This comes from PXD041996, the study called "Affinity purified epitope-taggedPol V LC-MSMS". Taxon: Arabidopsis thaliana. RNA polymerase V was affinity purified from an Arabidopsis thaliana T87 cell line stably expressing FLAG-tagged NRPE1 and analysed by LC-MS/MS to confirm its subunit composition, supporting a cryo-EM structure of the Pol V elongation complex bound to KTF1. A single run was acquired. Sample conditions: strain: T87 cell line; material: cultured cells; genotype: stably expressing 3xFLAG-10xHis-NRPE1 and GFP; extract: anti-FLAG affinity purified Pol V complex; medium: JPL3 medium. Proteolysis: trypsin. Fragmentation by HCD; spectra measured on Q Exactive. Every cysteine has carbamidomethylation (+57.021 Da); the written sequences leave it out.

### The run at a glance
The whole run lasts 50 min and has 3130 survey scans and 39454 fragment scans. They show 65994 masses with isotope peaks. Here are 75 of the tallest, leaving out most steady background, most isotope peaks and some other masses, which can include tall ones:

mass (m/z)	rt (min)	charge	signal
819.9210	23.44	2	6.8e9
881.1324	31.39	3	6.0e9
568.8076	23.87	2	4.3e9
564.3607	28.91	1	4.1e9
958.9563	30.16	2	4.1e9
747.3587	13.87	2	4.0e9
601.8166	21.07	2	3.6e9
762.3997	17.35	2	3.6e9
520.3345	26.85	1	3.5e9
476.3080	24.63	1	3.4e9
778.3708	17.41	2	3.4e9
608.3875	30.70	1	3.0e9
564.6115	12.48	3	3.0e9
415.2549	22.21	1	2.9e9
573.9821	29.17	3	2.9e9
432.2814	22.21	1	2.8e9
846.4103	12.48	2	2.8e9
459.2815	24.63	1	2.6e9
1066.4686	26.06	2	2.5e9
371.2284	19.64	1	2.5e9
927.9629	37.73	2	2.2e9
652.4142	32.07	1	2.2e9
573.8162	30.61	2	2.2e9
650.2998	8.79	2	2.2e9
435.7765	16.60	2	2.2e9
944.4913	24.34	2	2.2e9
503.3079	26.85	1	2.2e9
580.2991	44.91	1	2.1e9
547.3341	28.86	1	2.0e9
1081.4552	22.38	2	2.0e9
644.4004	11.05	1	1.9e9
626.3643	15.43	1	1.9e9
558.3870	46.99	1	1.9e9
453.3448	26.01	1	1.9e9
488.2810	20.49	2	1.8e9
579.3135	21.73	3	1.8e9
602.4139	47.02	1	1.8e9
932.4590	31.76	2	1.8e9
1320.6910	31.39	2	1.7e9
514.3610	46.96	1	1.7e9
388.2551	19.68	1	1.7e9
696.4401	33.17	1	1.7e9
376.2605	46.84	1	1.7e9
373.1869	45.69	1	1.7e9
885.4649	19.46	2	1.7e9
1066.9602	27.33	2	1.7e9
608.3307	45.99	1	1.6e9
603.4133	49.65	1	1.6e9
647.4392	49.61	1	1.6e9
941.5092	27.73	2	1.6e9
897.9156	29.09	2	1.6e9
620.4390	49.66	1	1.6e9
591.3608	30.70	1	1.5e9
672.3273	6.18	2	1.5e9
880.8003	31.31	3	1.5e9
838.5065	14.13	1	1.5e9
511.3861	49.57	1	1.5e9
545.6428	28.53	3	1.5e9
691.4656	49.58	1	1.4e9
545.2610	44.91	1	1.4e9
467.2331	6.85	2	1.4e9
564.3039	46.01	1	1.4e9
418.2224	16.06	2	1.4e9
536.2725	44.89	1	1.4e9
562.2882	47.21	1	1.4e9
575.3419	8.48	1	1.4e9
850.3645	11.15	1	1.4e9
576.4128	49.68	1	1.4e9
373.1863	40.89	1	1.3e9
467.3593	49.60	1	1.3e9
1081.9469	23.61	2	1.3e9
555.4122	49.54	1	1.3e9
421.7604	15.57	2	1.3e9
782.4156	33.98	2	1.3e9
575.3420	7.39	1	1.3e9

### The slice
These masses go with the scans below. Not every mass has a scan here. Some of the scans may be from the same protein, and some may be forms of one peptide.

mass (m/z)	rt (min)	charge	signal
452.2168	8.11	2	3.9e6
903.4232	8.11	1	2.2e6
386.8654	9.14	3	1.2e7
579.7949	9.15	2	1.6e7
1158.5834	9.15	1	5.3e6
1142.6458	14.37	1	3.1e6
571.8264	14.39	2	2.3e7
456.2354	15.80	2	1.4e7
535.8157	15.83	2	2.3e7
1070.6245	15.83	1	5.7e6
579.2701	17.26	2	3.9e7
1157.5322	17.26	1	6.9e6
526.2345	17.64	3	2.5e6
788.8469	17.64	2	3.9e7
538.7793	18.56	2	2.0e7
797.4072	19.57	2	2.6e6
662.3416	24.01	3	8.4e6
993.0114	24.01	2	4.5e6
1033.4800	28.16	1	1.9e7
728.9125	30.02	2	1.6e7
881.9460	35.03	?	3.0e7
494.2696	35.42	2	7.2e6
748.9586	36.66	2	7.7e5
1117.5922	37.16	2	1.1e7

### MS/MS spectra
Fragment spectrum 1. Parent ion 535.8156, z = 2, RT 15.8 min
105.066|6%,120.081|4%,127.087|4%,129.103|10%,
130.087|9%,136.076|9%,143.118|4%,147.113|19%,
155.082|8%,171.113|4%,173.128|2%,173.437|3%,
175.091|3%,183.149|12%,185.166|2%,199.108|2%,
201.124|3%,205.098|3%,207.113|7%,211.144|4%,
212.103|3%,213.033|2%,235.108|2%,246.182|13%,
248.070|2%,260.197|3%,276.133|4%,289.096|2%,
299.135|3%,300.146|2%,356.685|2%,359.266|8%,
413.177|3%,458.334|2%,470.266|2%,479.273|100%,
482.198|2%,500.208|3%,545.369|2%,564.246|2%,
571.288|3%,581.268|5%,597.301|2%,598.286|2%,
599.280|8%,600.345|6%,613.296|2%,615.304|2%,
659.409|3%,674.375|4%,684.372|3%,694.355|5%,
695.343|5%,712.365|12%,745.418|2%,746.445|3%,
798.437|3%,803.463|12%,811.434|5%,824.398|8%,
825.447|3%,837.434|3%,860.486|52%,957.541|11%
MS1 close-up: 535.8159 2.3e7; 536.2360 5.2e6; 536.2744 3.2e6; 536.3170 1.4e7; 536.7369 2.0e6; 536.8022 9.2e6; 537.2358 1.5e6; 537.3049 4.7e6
Peak labels: y1 +K (147.11), y2 +V (246.18), y3 +L (359.27), y4 +V (458.33), y5 +S (545.37), y6 +N (659.41), y7 +S (746.45), y8 +G (803.46), y9 +G (860.49), y10 +P (957.54), y10++ (479.27), b2 +LP (211.14), b7 (613.30), b8 +V (712.37), b9 +L (825.45), y1-H2O (129.10), y1-NH3 (130.09), y10-H2O++ (470.27), b8-H2O (694.36), b8-NH3 (695.34), a2 (183.15), a8 (684.37), internal PG-CO (127.09), internal PG (155.08), internal PGG (212.10), internal PGGS (299.14), internal PGGSN (413.18), internal PGGSNS (500.21)
Ranked matches: {"LPGGSNSVLVK": 0.99}
From: a variant or close relative of NADPH-dependent oxidoreductase 2-alkenal reductase (AER, Q39172)

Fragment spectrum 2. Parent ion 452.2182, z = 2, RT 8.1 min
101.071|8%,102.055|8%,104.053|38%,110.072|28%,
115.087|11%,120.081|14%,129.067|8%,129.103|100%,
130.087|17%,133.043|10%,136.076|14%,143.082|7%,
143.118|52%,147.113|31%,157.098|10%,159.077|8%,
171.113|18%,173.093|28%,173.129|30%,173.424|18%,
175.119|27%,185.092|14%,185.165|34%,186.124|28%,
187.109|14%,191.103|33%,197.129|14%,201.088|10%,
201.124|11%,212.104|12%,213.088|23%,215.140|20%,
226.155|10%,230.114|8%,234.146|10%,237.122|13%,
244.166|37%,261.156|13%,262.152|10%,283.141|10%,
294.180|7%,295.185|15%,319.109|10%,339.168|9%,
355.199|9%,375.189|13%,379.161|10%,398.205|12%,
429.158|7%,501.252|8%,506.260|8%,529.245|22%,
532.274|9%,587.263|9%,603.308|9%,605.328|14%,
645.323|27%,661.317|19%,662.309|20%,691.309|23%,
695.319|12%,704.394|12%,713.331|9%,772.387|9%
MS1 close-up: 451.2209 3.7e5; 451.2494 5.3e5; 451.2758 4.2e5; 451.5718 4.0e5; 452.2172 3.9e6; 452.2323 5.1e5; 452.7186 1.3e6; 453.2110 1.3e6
Peak labels: y2 +TA (191.10), y4 +PS (375.19), y6 +PD (587.26), y8 +GK (772.39), b5 (529.25), b7 +PS (713.33), y2-H2O (173.09), b7-H2O (695.32), a5 (501.25), M immonium (104.05)
Ranked matches: {"MGKPDPSTA": 0.95}
From: NADPH-dependent oxidoreductase 2-alkenal reductase (AER, Q39172)

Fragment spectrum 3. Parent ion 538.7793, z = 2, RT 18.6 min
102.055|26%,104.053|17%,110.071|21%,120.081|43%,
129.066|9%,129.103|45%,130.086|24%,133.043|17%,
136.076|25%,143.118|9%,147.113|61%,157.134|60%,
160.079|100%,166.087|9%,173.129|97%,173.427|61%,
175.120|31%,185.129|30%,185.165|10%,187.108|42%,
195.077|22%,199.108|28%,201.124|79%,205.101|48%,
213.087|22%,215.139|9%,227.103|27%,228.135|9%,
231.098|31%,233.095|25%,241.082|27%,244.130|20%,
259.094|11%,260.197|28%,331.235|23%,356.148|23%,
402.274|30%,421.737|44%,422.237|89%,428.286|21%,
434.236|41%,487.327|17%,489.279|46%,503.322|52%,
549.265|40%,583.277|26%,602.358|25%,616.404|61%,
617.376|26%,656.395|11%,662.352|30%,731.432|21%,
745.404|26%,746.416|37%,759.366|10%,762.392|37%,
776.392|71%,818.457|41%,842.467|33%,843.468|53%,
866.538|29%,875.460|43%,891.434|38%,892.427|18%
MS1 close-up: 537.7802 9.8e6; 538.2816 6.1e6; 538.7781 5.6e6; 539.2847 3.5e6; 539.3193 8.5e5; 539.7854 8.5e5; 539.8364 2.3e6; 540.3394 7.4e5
Peak labels: y1 +K (147.11), y2 +L (260.20), y3 +A (331.24), y4 +A (402.27), y5 +T (503.32), y6 +L (616.40), y7 +D (731.43), y8 +S (818.46), b2 +EE (259.09), y1-H2O (129.10), y1-NH3 (130.09), b2-H2O (241.08), a1 (102.06), a2 (231.10), internal TAA (244.13)
Ranked matches: {"EESDLTAALK": 0.99}
From: NADPH-dependent oxidoreductase 2-alkenal reductase (AER, Q39172)

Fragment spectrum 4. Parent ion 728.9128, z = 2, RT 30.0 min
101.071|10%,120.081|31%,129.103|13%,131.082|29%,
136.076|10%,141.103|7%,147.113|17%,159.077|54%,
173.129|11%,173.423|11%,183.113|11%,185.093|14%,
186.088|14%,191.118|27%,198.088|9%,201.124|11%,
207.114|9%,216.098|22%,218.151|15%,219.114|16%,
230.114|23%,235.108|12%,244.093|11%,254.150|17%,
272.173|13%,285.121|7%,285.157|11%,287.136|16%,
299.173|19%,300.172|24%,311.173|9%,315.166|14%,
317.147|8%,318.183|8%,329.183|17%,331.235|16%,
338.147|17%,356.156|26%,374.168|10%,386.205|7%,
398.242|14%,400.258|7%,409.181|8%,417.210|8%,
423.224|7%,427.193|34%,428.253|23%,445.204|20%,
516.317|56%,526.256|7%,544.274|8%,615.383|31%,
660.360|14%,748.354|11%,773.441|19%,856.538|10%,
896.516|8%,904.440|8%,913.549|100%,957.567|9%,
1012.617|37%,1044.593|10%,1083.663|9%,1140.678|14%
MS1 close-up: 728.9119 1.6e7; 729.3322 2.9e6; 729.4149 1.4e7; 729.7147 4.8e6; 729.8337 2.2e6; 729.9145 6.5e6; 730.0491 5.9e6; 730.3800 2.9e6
Peak labels: y1 +K (147.11), y2 +A (218.15), y3 +L (331.24), y5 +GQ (516.32), y6 +V (615.38), y9 +GQL (913.55), y10 +V (1012.62), y11 +A (1083.66), y12 +G (1140.68), b2 +SA (159.08), b3 +A (230.11), b4 +S (317.15), b5 +G (374.17), b6 +A (445.20), b7 +V (544.27), y1-H2O (129.10), y2-NH3 (201.12), y9-NH3 (896.52), b5-H2O (356.16), b6-H2O (427.19), a2 (131.08), a6 (417.21), internal GQ (186.09), internal ASG-H2O (198.09), internal ASG (216.10), internal VGQ (285.16), internal AASG (287.14), internal GQL (299.17), internal SGAV (315.17), internal VGQL (398.24), Q immonium (101.07)
Ranked matches: {"SAASGAVGQLVGQLAK": 0.99}
From: NADPH-dependent oxidoreductase 2-alkenal reductase (AER, Q39172)

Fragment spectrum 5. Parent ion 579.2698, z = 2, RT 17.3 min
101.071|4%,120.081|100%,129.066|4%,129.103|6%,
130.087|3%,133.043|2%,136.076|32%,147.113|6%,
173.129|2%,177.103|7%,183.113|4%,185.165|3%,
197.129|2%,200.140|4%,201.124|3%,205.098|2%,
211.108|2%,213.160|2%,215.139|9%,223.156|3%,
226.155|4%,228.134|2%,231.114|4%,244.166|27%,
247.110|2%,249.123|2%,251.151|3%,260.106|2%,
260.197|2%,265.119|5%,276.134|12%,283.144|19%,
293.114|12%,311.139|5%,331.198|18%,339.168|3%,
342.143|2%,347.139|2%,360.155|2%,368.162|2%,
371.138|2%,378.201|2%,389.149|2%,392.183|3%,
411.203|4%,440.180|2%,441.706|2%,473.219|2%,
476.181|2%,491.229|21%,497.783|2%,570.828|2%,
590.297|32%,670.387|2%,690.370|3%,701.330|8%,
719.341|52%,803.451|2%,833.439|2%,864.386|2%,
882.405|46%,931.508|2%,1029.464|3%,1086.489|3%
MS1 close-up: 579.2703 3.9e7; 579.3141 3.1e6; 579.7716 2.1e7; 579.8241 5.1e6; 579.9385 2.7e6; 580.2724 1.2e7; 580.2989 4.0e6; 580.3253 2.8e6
Peak labels: y1 +K (147.11), y2 +P (244.17), y3 +S (331.20), y4 +C (491.23), y5 +V (590.30), y6 +E (719.34), y7 +Y (882.41), y7++ (441.71), y8 +F (1029.46), y9 +G (1086.49), b2 +AG (129.07), b3 +F (276.13), y1-H2O (129.10), y1-NH3 (130.09), y2-H2O (226.16), y4-H2O (473.22), y6-H2O (701.33), y7-H2O (864.39), a2 (101.07), internal GF-CO (177.10), internal GF (205.10), internal VC (260.11), internal YE-CO (265.12), internal FY-CO (283.14), internal YE (293.11), internal FY (311.14), internal VCS (347.14), internal GFY (368.16), internal EVC-H2O (371.14), internal EVC (389.15), internal YEV (392.18), internal FYE (440.18), internal EVCS (476.18), F immonium (120.08), C(cam) immonium (133.04), Y immonium (136.08)
Ranked matches: {"AGFYEVCSPK": 0.99}
From: NADPH-dependent oxidoreductase 2-alkenal reductase (AER, Q39172) (or a close relative)

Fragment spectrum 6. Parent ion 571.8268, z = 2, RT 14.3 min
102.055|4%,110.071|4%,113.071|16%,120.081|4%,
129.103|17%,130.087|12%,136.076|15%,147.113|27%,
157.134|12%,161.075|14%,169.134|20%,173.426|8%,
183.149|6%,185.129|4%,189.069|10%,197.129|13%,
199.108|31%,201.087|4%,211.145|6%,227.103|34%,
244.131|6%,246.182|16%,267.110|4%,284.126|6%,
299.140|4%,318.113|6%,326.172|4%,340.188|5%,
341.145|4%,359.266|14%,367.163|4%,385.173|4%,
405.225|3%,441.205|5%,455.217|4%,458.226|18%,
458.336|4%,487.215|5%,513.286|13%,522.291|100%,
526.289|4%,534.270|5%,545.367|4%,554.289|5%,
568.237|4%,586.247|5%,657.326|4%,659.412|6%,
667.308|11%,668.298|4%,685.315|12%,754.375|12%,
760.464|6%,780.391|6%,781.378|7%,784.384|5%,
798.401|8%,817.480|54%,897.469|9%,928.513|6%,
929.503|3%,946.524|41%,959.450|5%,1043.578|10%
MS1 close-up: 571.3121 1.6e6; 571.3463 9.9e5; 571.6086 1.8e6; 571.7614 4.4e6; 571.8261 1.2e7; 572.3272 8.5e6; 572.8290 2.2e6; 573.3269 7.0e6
Peak labels: y1 +K (147.11), y2 +V (246.18), y3 +L (359.27), y4 +V (458.34), y5 +S (545.37), y6 +N (659.41), y7 +T (760.46), y8 +G (817.48), y9 +E (946.52), y10 +P (1043.58), y10++ (522.29), b2 +VP (197.13), b3 +E (326.17), b7 (685.32), b8 +V (784.38), b9 +L (897.47), y1-H2O (129.10), y1-NH3 (130.09), y9-H2O (928.51), y9-NH3 (929.50), y10-H2O++ (513.29), b7-H2O (667.31), a2 (169.13), a7 (657.33), internal PE-CO (199.11), internal PE (227.10), internal PEG (284.13), internal PEGT (385.17), internal PEGTNS (586.25), E immonium (102.06)
Ranked matches: {"VPEGTNSVLVK": 0.99}
From: NADPH-dependent oxidoreductase 2-alkenal reductase (AER, Q39172)

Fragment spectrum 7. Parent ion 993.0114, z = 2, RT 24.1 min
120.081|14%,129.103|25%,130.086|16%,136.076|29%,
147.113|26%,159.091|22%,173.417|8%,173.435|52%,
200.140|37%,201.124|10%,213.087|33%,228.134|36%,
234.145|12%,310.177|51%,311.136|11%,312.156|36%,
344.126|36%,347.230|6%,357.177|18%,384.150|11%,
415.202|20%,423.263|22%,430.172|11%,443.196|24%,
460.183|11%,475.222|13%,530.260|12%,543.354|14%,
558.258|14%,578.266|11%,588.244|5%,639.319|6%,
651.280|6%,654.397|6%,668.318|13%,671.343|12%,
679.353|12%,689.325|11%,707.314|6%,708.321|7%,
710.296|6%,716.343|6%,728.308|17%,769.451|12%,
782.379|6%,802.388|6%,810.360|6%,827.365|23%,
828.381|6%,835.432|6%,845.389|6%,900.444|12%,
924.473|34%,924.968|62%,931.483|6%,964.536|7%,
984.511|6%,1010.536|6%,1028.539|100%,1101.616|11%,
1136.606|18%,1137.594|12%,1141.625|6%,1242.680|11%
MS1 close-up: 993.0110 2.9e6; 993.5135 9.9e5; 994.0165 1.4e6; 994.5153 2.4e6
Peak labels: y1 +K (147.11), y2 +Y (310.18), y3 +I (423.26), y8 (964.54), y9 +H (1101.62), b2 +NL (228.13), b3 +E (357.18), b12++ (668.32), y1-H2O (129.10), y1-NH3 (130.09), b13-H2O++ (716.34), a2 (200.14), precursor-NH3++ (984.51), Y immonium (136.08)
Ranked matches: {"NLENQEGVHNLSNIIYK": 0.99}
From: NADPH-dependent oxidoreductase 2-alkenal reductase (AER, Q39172) (or a close relative)

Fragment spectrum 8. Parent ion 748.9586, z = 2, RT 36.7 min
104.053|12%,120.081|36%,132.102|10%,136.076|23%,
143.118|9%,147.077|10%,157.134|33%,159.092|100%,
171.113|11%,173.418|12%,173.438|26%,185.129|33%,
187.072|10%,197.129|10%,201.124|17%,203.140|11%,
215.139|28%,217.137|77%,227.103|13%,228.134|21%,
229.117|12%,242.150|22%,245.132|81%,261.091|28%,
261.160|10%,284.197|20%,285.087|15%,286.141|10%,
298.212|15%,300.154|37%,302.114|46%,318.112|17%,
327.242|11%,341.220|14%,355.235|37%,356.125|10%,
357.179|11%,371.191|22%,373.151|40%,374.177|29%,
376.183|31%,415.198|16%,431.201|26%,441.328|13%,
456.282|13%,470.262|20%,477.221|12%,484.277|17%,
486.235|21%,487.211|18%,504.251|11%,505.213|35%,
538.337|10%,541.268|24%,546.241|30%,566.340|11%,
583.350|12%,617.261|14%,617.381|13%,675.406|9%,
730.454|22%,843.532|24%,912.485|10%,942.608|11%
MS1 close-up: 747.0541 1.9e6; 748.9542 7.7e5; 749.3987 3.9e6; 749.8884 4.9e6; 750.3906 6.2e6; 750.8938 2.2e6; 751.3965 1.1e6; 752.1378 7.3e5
Peak labels: y8 (730.45), y9 +I (843.53), y10 +V (942.61), b2 +AI (185.13), b3 +L (298.21), b5 +AD (484.28), y2-NH3 (201.12), a2 (157.13), a5 (456.28)
Ranked matches: {"AILADAVILATGAVAK": 0.90}
From: Thioredoxin reductase 1, mitochondrial (NTR1, Q39243)

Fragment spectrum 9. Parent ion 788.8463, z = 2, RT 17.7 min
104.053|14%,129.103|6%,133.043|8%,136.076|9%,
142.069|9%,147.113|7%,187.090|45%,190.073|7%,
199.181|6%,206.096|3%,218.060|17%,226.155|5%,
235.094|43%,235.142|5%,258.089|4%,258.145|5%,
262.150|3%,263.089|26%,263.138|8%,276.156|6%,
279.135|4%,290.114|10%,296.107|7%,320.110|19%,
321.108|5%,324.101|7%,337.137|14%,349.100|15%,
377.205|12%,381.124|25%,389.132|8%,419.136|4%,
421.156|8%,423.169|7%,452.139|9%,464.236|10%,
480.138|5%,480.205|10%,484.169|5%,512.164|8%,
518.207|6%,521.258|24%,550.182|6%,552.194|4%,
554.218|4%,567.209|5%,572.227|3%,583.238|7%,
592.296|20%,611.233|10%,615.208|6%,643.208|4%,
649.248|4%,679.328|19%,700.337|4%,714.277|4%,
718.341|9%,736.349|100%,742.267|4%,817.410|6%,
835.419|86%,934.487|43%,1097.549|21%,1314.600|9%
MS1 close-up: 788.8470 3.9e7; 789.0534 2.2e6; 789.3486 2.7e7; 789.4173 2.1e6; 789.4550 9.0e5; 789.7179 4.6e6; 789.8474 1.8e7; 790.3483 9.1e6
Peak labels: y1 +K (147.11), y2 +E (276.16), y3 +T (377.21), y4 +S (464.24), y5 +G (521.26), y6 +A (592.30), y7 +S (679.33), y8 +G (736.35), y9 +V (835.42), y10 +V (934.49), y11 +Y (1097.55), y13 +GC (1314.60), b2 +MM (263.09), b3 +G (320.11), b4 +C (480.14), b5 +Y (643.21), b6 +V (742.27), y1-H2O (129.10), y2-H2O (258.15), y8-H2O (718.34), y9-H2O (817.41), a2 (235.09), a5 (615.21), a6 (714.28), internal GC (218.06), internal YV (263.14), internal CY-CO (296.11), internal CY (324.10), internal MGC (349.10), internal GCY (381.12), internal CYV (423.17), internal MGCY (512.16), M immonium (104.05), C(cam) immonium (133.04), Y immonium (136.08)
Ranked matches: {"MMGCYVVGSAGSTEK": 0.99}
From: a variant or close relative of NADPH-dependent oxidoreductase 2-alkenal reductase (AER, Q39172)

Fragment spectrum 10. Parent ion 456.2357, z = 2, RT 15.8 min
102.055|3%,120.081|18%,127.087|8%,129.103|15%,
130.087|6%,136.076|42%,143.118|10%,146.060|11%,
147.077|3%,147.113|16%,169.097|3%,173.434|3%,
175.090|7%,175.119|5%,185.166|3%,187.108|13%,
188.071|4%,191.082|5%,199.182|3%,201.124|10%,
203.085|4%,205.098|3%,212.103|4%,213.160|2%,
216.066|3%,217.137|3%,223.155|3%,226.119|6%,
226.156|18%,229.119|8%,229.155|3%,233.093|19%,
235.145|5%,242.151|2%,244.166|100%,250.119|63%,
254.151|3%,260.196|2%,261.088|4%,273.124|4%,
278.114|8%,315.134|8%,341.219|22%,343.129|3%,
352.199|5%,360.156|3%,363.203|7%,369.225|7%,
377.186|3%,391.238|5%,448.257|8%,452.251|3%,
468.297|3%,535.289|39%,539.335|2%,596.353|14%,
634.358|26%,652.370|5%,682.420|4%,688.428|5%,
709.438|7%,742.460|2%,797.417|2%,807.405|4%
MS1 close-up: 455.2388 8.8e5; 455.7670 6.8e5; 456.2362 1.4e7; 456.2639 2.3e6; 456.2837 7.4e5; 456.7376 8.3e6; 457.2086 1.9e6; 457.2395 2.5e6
Peak labels: y1 +K (147.11), y2 +P (244.17), y3 +F (391.24), y4 +G (448.26), y5 +S (535.29), y6 +V (634.36), y7 +Y (797.42), b2 +NY (278.11), b3 +V (377.19), y1-H2O (129.10), y1-NH3 (130.09), y2-H2O (226.16), b2-NH3 (261.09), b3-NH3 (360.16), a2 (250.12), internal VS-H2O (169.10), internal VS (187.11), internal GF (205.10), F immonium (120.08), Y immonium (136.08)
Ranked matches: {"NYVSGFPK": 0.99}
From: a variant or close relative of NADPH-dependent oxidoreductase 2-alkenal reductase (AER, Q39172)

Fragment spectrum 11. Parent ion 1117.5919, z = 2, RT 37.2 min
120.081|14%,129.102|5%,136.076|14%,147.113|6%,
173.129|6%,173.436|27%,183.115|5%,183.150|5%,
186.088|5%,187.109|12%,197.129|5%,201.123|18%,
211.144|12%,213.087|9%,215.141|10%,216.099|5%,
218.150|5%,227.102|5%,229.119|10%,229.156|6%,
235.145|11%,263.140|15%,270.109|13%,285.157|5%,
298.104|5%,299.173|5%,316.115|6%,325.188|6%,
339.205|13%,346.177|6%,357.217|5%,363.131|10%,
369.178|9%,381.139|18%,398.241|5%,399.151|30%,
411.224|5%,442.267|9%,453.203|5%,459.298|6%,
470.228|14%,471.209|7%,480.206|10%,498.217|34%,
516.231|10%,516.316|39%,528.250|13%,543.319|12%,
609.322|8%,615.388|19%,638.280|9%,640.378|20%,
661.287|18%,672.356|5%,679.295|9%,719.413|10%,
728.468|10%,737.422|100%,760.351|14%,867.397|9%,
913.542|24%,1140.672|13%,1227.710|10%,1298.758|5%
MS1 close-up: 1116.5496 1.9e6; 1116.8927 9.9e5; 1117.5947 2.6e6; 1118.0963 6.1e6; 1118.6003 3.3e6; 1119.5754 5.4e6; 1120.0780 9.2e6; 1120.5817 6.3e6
Relative to scan 4, the neutral mass is about 777.36 Da heavier. Recurring here: scan 4's y1, y2, y5, y6, y9 and y12.
Peak labels: y1 +K (147.11), y2 +A (218.15), y4 +QL (459.30), y5 +G (516.32), y6 +V (615.39), y7 +L (728.47), y9 +GQ (913.54), y12 +GAV (1140.67), y13 +S (1227.71), y14 +A (1298.76), b3 +EGE (316.12), b5 +TV (516.23), b6 +Y (679.30), y1-H2O (129.10), y2-NH3 (201.12), y4-NH3 (442.27), b3-H2O (298.10), b4-H2O (399.15), b5-H2O (498.22), b6-H2O (661.29), b7-H2O (760.35), internal ASG (216.10), internal VGQ (285.16), internal GQL (299.17), internal VGQL (398.24), Y immonium (136.08)
Ranked matches: {"EGETVYVSAASGAVGQLVGQLAK": 0.99}
From: NADPH-dependent oxidoreductase 2-alkenal reductase (AER, Q39172)

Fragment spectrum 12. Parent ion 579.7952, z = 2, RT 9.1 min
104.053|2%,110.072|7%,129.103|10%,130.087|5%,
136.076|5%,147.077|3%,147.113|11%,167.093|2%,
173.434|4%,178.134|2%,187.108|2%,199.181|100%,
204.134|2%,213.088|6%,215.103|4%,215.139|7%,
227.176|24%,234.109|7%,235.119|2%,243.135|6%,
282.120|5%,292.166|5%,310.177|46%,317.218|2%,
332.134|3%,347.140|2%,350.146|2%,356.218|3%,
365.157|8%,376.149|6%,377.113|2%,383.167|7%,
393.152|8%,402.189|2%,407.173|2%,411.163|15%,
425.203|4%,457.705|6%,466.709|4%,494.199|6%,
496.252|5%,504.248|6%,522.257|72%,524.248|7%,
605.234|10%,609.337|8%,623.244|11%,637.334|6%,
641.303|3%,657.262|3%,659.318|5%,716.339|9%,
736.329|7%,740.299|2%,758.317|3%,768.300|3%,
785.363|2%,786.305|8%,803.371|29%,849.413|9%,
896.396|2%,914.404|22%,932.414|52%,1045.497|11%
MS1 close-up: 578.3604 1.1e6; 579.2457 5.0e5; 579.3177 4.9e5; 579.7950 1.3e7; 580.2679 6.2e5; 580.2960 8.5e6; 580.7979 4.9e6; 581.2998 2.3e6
Peak labels: y1 +K (147.11), y2 +Y (310.18), y3 +D (425.20), y4 +P (522.26), y5 +H (659.32), y6 +G (716.34), y7 +S (803.37), y7++ (402.19), y8 +E (932.41), y8++ (466.71), y9 +I (1045.50), b2 +II (227.18), b3 +E (356.22), b6 +SGH (637.33), b8 +PD (849.41), y1-H2O (129.10), y1-NH3 (130.09), y2-H2O (292.17), y4-H2O (504.25), y5-H2O (641.30), y7-H2O (785.36), y8-H2O (914.40), y8-H2O++ (457.71), a2 (199.18), a6 (609.34), internal PD (213.09), internal IE-CO (215.14), internal HP (235.12), internal IE (243.14), internal SGH (282.12), internal HPD (350.15), internal PDY (376.15), internal ESGH (411.16), H immonium (110.07), Y immonium (136.08)
Ranked matches: {"IIESGHPDYK": 0.99}
From: NADPH-dependent oxidoreductase 2-alkenal reductase (AER, Q39172)

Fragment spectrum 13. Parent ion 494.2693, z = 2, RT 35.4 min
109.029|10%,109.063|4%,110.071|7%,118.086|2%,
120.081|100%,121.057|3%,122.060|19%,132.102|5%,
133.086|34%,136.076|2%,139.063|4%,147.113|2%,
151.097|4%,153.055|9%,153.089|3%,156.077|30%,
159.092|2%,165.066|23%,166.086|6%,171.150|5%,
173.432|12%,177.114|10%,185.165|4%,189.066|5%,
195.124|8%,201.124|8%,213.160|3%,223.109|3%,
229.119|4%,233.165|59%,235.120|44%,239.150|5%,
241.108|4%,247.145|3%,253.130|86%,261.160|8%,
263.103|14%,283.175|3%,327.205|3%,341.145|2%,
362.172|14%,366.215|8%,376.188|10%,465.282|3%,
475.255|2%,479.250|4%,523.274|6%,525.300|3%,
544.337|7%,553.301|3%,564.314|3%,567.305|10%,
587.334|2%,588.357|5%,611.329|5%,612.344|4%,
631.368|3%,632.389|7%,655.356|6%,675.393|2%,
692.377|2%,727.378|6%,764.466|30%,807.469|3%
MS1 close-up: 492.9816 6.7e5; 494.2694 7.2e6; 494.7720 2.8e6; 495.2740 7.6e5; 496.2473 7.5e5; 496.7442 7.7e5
Peak labels: y1 +H (156.08), y2 +P (253.13), y3 +L (366.22), y4 +V (465.28), y6 +DF (727.38), b2 +FL (261.16), b3 +D (376.19), y2-H2O (235.12), a2 (233.17), internal VL-CO (185.17), internal LD-CO (201.12), internal VL (213.16), internal LD (229.12), internal FV (247.15), internal DF (263.10), internal DFV (362.17), internal LDFV (475.26), H immonium (110.07), F immonium (120.08)
Ranked matches: {"FLDFVLPH": 0.99}
From: a variant or close relative of NADPH-dependent oxidoreductase 2-alkenal reductase (AER, Q39172)

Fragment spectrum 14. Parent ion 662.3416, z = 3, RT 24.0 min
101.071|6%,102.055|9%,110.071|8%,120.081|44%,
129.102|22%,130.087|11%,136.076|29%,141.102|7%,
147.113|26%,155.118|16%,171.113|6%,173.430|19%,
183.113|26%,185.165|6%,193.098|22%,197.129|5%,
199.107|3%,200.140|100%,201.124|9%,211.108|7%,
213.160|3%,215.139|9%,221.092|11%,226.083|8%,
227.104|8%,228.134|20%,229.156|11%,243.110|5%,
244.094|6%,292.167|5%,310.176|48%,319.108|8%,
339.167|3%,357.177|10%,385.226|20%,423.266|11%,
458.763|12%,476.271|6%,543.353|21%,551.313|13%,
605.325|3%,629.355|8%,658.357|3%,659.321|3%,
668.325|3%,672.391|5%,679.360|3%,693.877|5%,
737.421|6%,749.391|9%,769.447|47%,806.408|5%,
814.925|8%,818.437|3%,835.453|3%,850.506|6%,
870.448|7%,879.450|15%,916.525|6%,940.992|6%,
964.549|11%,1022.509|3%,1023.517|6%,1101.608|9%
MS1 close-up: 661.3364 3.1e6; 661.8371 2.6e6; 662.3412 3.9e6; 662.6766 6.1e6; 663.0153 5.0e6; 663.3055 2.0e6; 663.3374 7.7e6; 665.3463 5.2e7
Same neutral mass as scan 7, in a different charge state and at about the same time. Shared peaks include that scan's b2, b3, b12++, y1, y2, y3, y8 and y9.
Peak labels: y1 +K (147.11), y2 +Y (310.18), y3 +I (423.27), y6 +SNI (737.42), y7 +L (850.51), y8 +N (964.55), y9 +H (1101.61), y9++ (551.31), y11++ +GV (629.36), y12++ +E (693.88), y14++ +NQ (814.93), y15++ +E (879.45), b2 +NL (228.13), b3 +E (357.18), b12++ (668.33), y1-H2O (129.10), y1-NH3 (130.09), y2-H2O (292.17), y13-NH3++ (749.39), y14-NH3++ (806.41), y15-H2O++ (870.45), b2-NH3 (211.11), b3-H2O (339.17), b12-H2O++ (659.32), a2 (200.14), internal LS-H2O (183.11), internal LS (201.12), internal EN-H2O (226.08), internal NQ (243.11), internal EN (244.09), Q immonium (101.07), E immonium (102.06), H immonium (110.07), Y immonium (136.08)
Ranked matches: {"NLENQEGVHNLSNIIYK": 0.99}
From: NADPH-dependent oxidoreductase 2-alkenal reductase (AER, Q39172) (or a close relative)

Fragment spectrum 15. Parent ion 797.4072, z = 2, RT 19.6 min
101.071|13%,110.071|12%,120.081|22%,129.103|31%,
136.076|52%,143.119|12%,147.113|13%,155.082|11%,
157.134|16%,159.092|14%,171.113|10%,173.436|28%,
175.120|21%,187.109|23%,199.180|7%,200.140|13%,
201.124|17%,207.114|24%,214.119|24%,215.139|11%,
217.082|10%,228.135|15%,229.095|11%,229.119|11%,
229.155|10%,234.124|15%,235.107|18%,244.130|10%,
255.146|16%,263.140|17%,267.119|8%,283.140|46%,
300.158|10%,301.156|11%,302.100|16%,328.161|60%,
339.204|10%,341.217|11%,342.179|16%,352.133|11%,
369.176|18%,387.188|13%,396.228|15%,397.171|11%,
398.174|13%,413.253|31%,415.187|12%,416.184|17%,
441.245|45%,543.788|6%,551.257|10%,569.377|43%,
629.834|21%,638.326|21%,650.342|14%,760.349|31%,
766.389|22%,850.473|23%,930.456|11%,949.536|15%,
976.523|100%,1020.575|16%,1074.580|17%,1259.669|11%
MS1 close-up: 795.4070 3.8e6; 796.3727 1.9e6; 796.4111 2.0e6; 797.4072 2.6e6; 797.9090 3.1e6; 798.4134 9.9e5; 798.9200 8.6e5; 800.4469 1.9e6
Peak labels: y1 +R (175.12), y6 (638.33), y7 +Q (766.39), y9 +PI (976.52), y12++ +PGQ (629.83), b2 +AY (235.11), y10-H2O++ (543.79), a2 (207.11), internal GVS (244.13), internal PGQ (283.14), internal QPI (339.20), internal GQPI (396.23), Q immonium (101.07), Y immonium (136.08)
Ranked matches: {"AYTPGQPIQGYGVSR": 0.85}
From: NADPH-dependent oxidoreductase 2-alkenal reductase (AER, Q39172)

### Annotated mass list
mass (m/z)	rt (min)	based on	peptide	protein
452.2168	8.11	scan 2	MGKPDPSTA	AER
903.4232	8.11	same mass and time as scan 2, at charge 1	MGKPDPSTA	AER
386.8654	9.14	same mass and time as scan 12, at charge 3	IIESGHPDYK	AER
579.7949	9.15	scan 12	IIESGHPDYK	AER
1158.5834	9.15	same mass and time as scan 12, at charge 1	IIESGHPDYK	AER
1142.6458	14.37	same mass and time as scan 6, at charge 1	VPEGTNSVLVK	AER
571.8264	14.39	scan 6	VPEGTNSVLVK	AER
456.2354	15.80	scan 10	NYVSGFPK	a variant or close relative of AER
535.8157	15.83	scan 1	LPGGSNSVLVK	a variant or close relative of AER
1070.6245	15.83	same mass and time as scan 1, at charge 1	LPGGSNSVLVK	a variant or close relative of AER
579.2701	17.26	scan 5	AGFYEVCSPK	AER (or a close relative)
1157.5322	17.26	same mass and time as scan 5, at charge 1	AGFYEVCSPK	AER (or a close relative)
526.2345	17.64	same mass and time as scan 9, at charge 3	MMGCYVVGSAGSTEK	a variant or close relative of AER
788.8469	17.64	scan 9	MMGCYVVGSAGSTEK	a variant or close relative of AER
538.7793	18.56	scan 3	EESDLTAALK	AER
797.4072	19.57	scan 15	AYTPGQPIQGYGVSR	AER
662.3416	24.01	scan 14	NLENQEGVHNLSNIIYK	AER (or a close relative)
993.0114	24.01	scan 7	NLENQEGVHNLSNIIYK	AER (or a close relative)
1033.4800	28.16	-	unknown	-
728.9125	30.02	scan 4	SAASGAVGQLVGQLAK	AER
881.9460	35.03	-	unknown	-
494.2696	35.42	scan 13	FLDFVLPH	a variant or close relative of AER
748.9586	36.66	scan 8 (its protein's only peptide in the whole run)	AILADAVILATGAVAK	NTR1 (rests on one peptide)
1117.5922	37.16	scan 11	EGETVYVSAASGAVGQLVGQLAK	AER

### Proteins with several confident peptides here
- Scans 1, 2, 3, 4, 5, 6, 7, 9, 10, 11, 12, 13, 14 and 15: 13 peptides of NADPH-dependent oxidoreductase 2-alkenal reductase (AER, Q39172) or of its close relatives.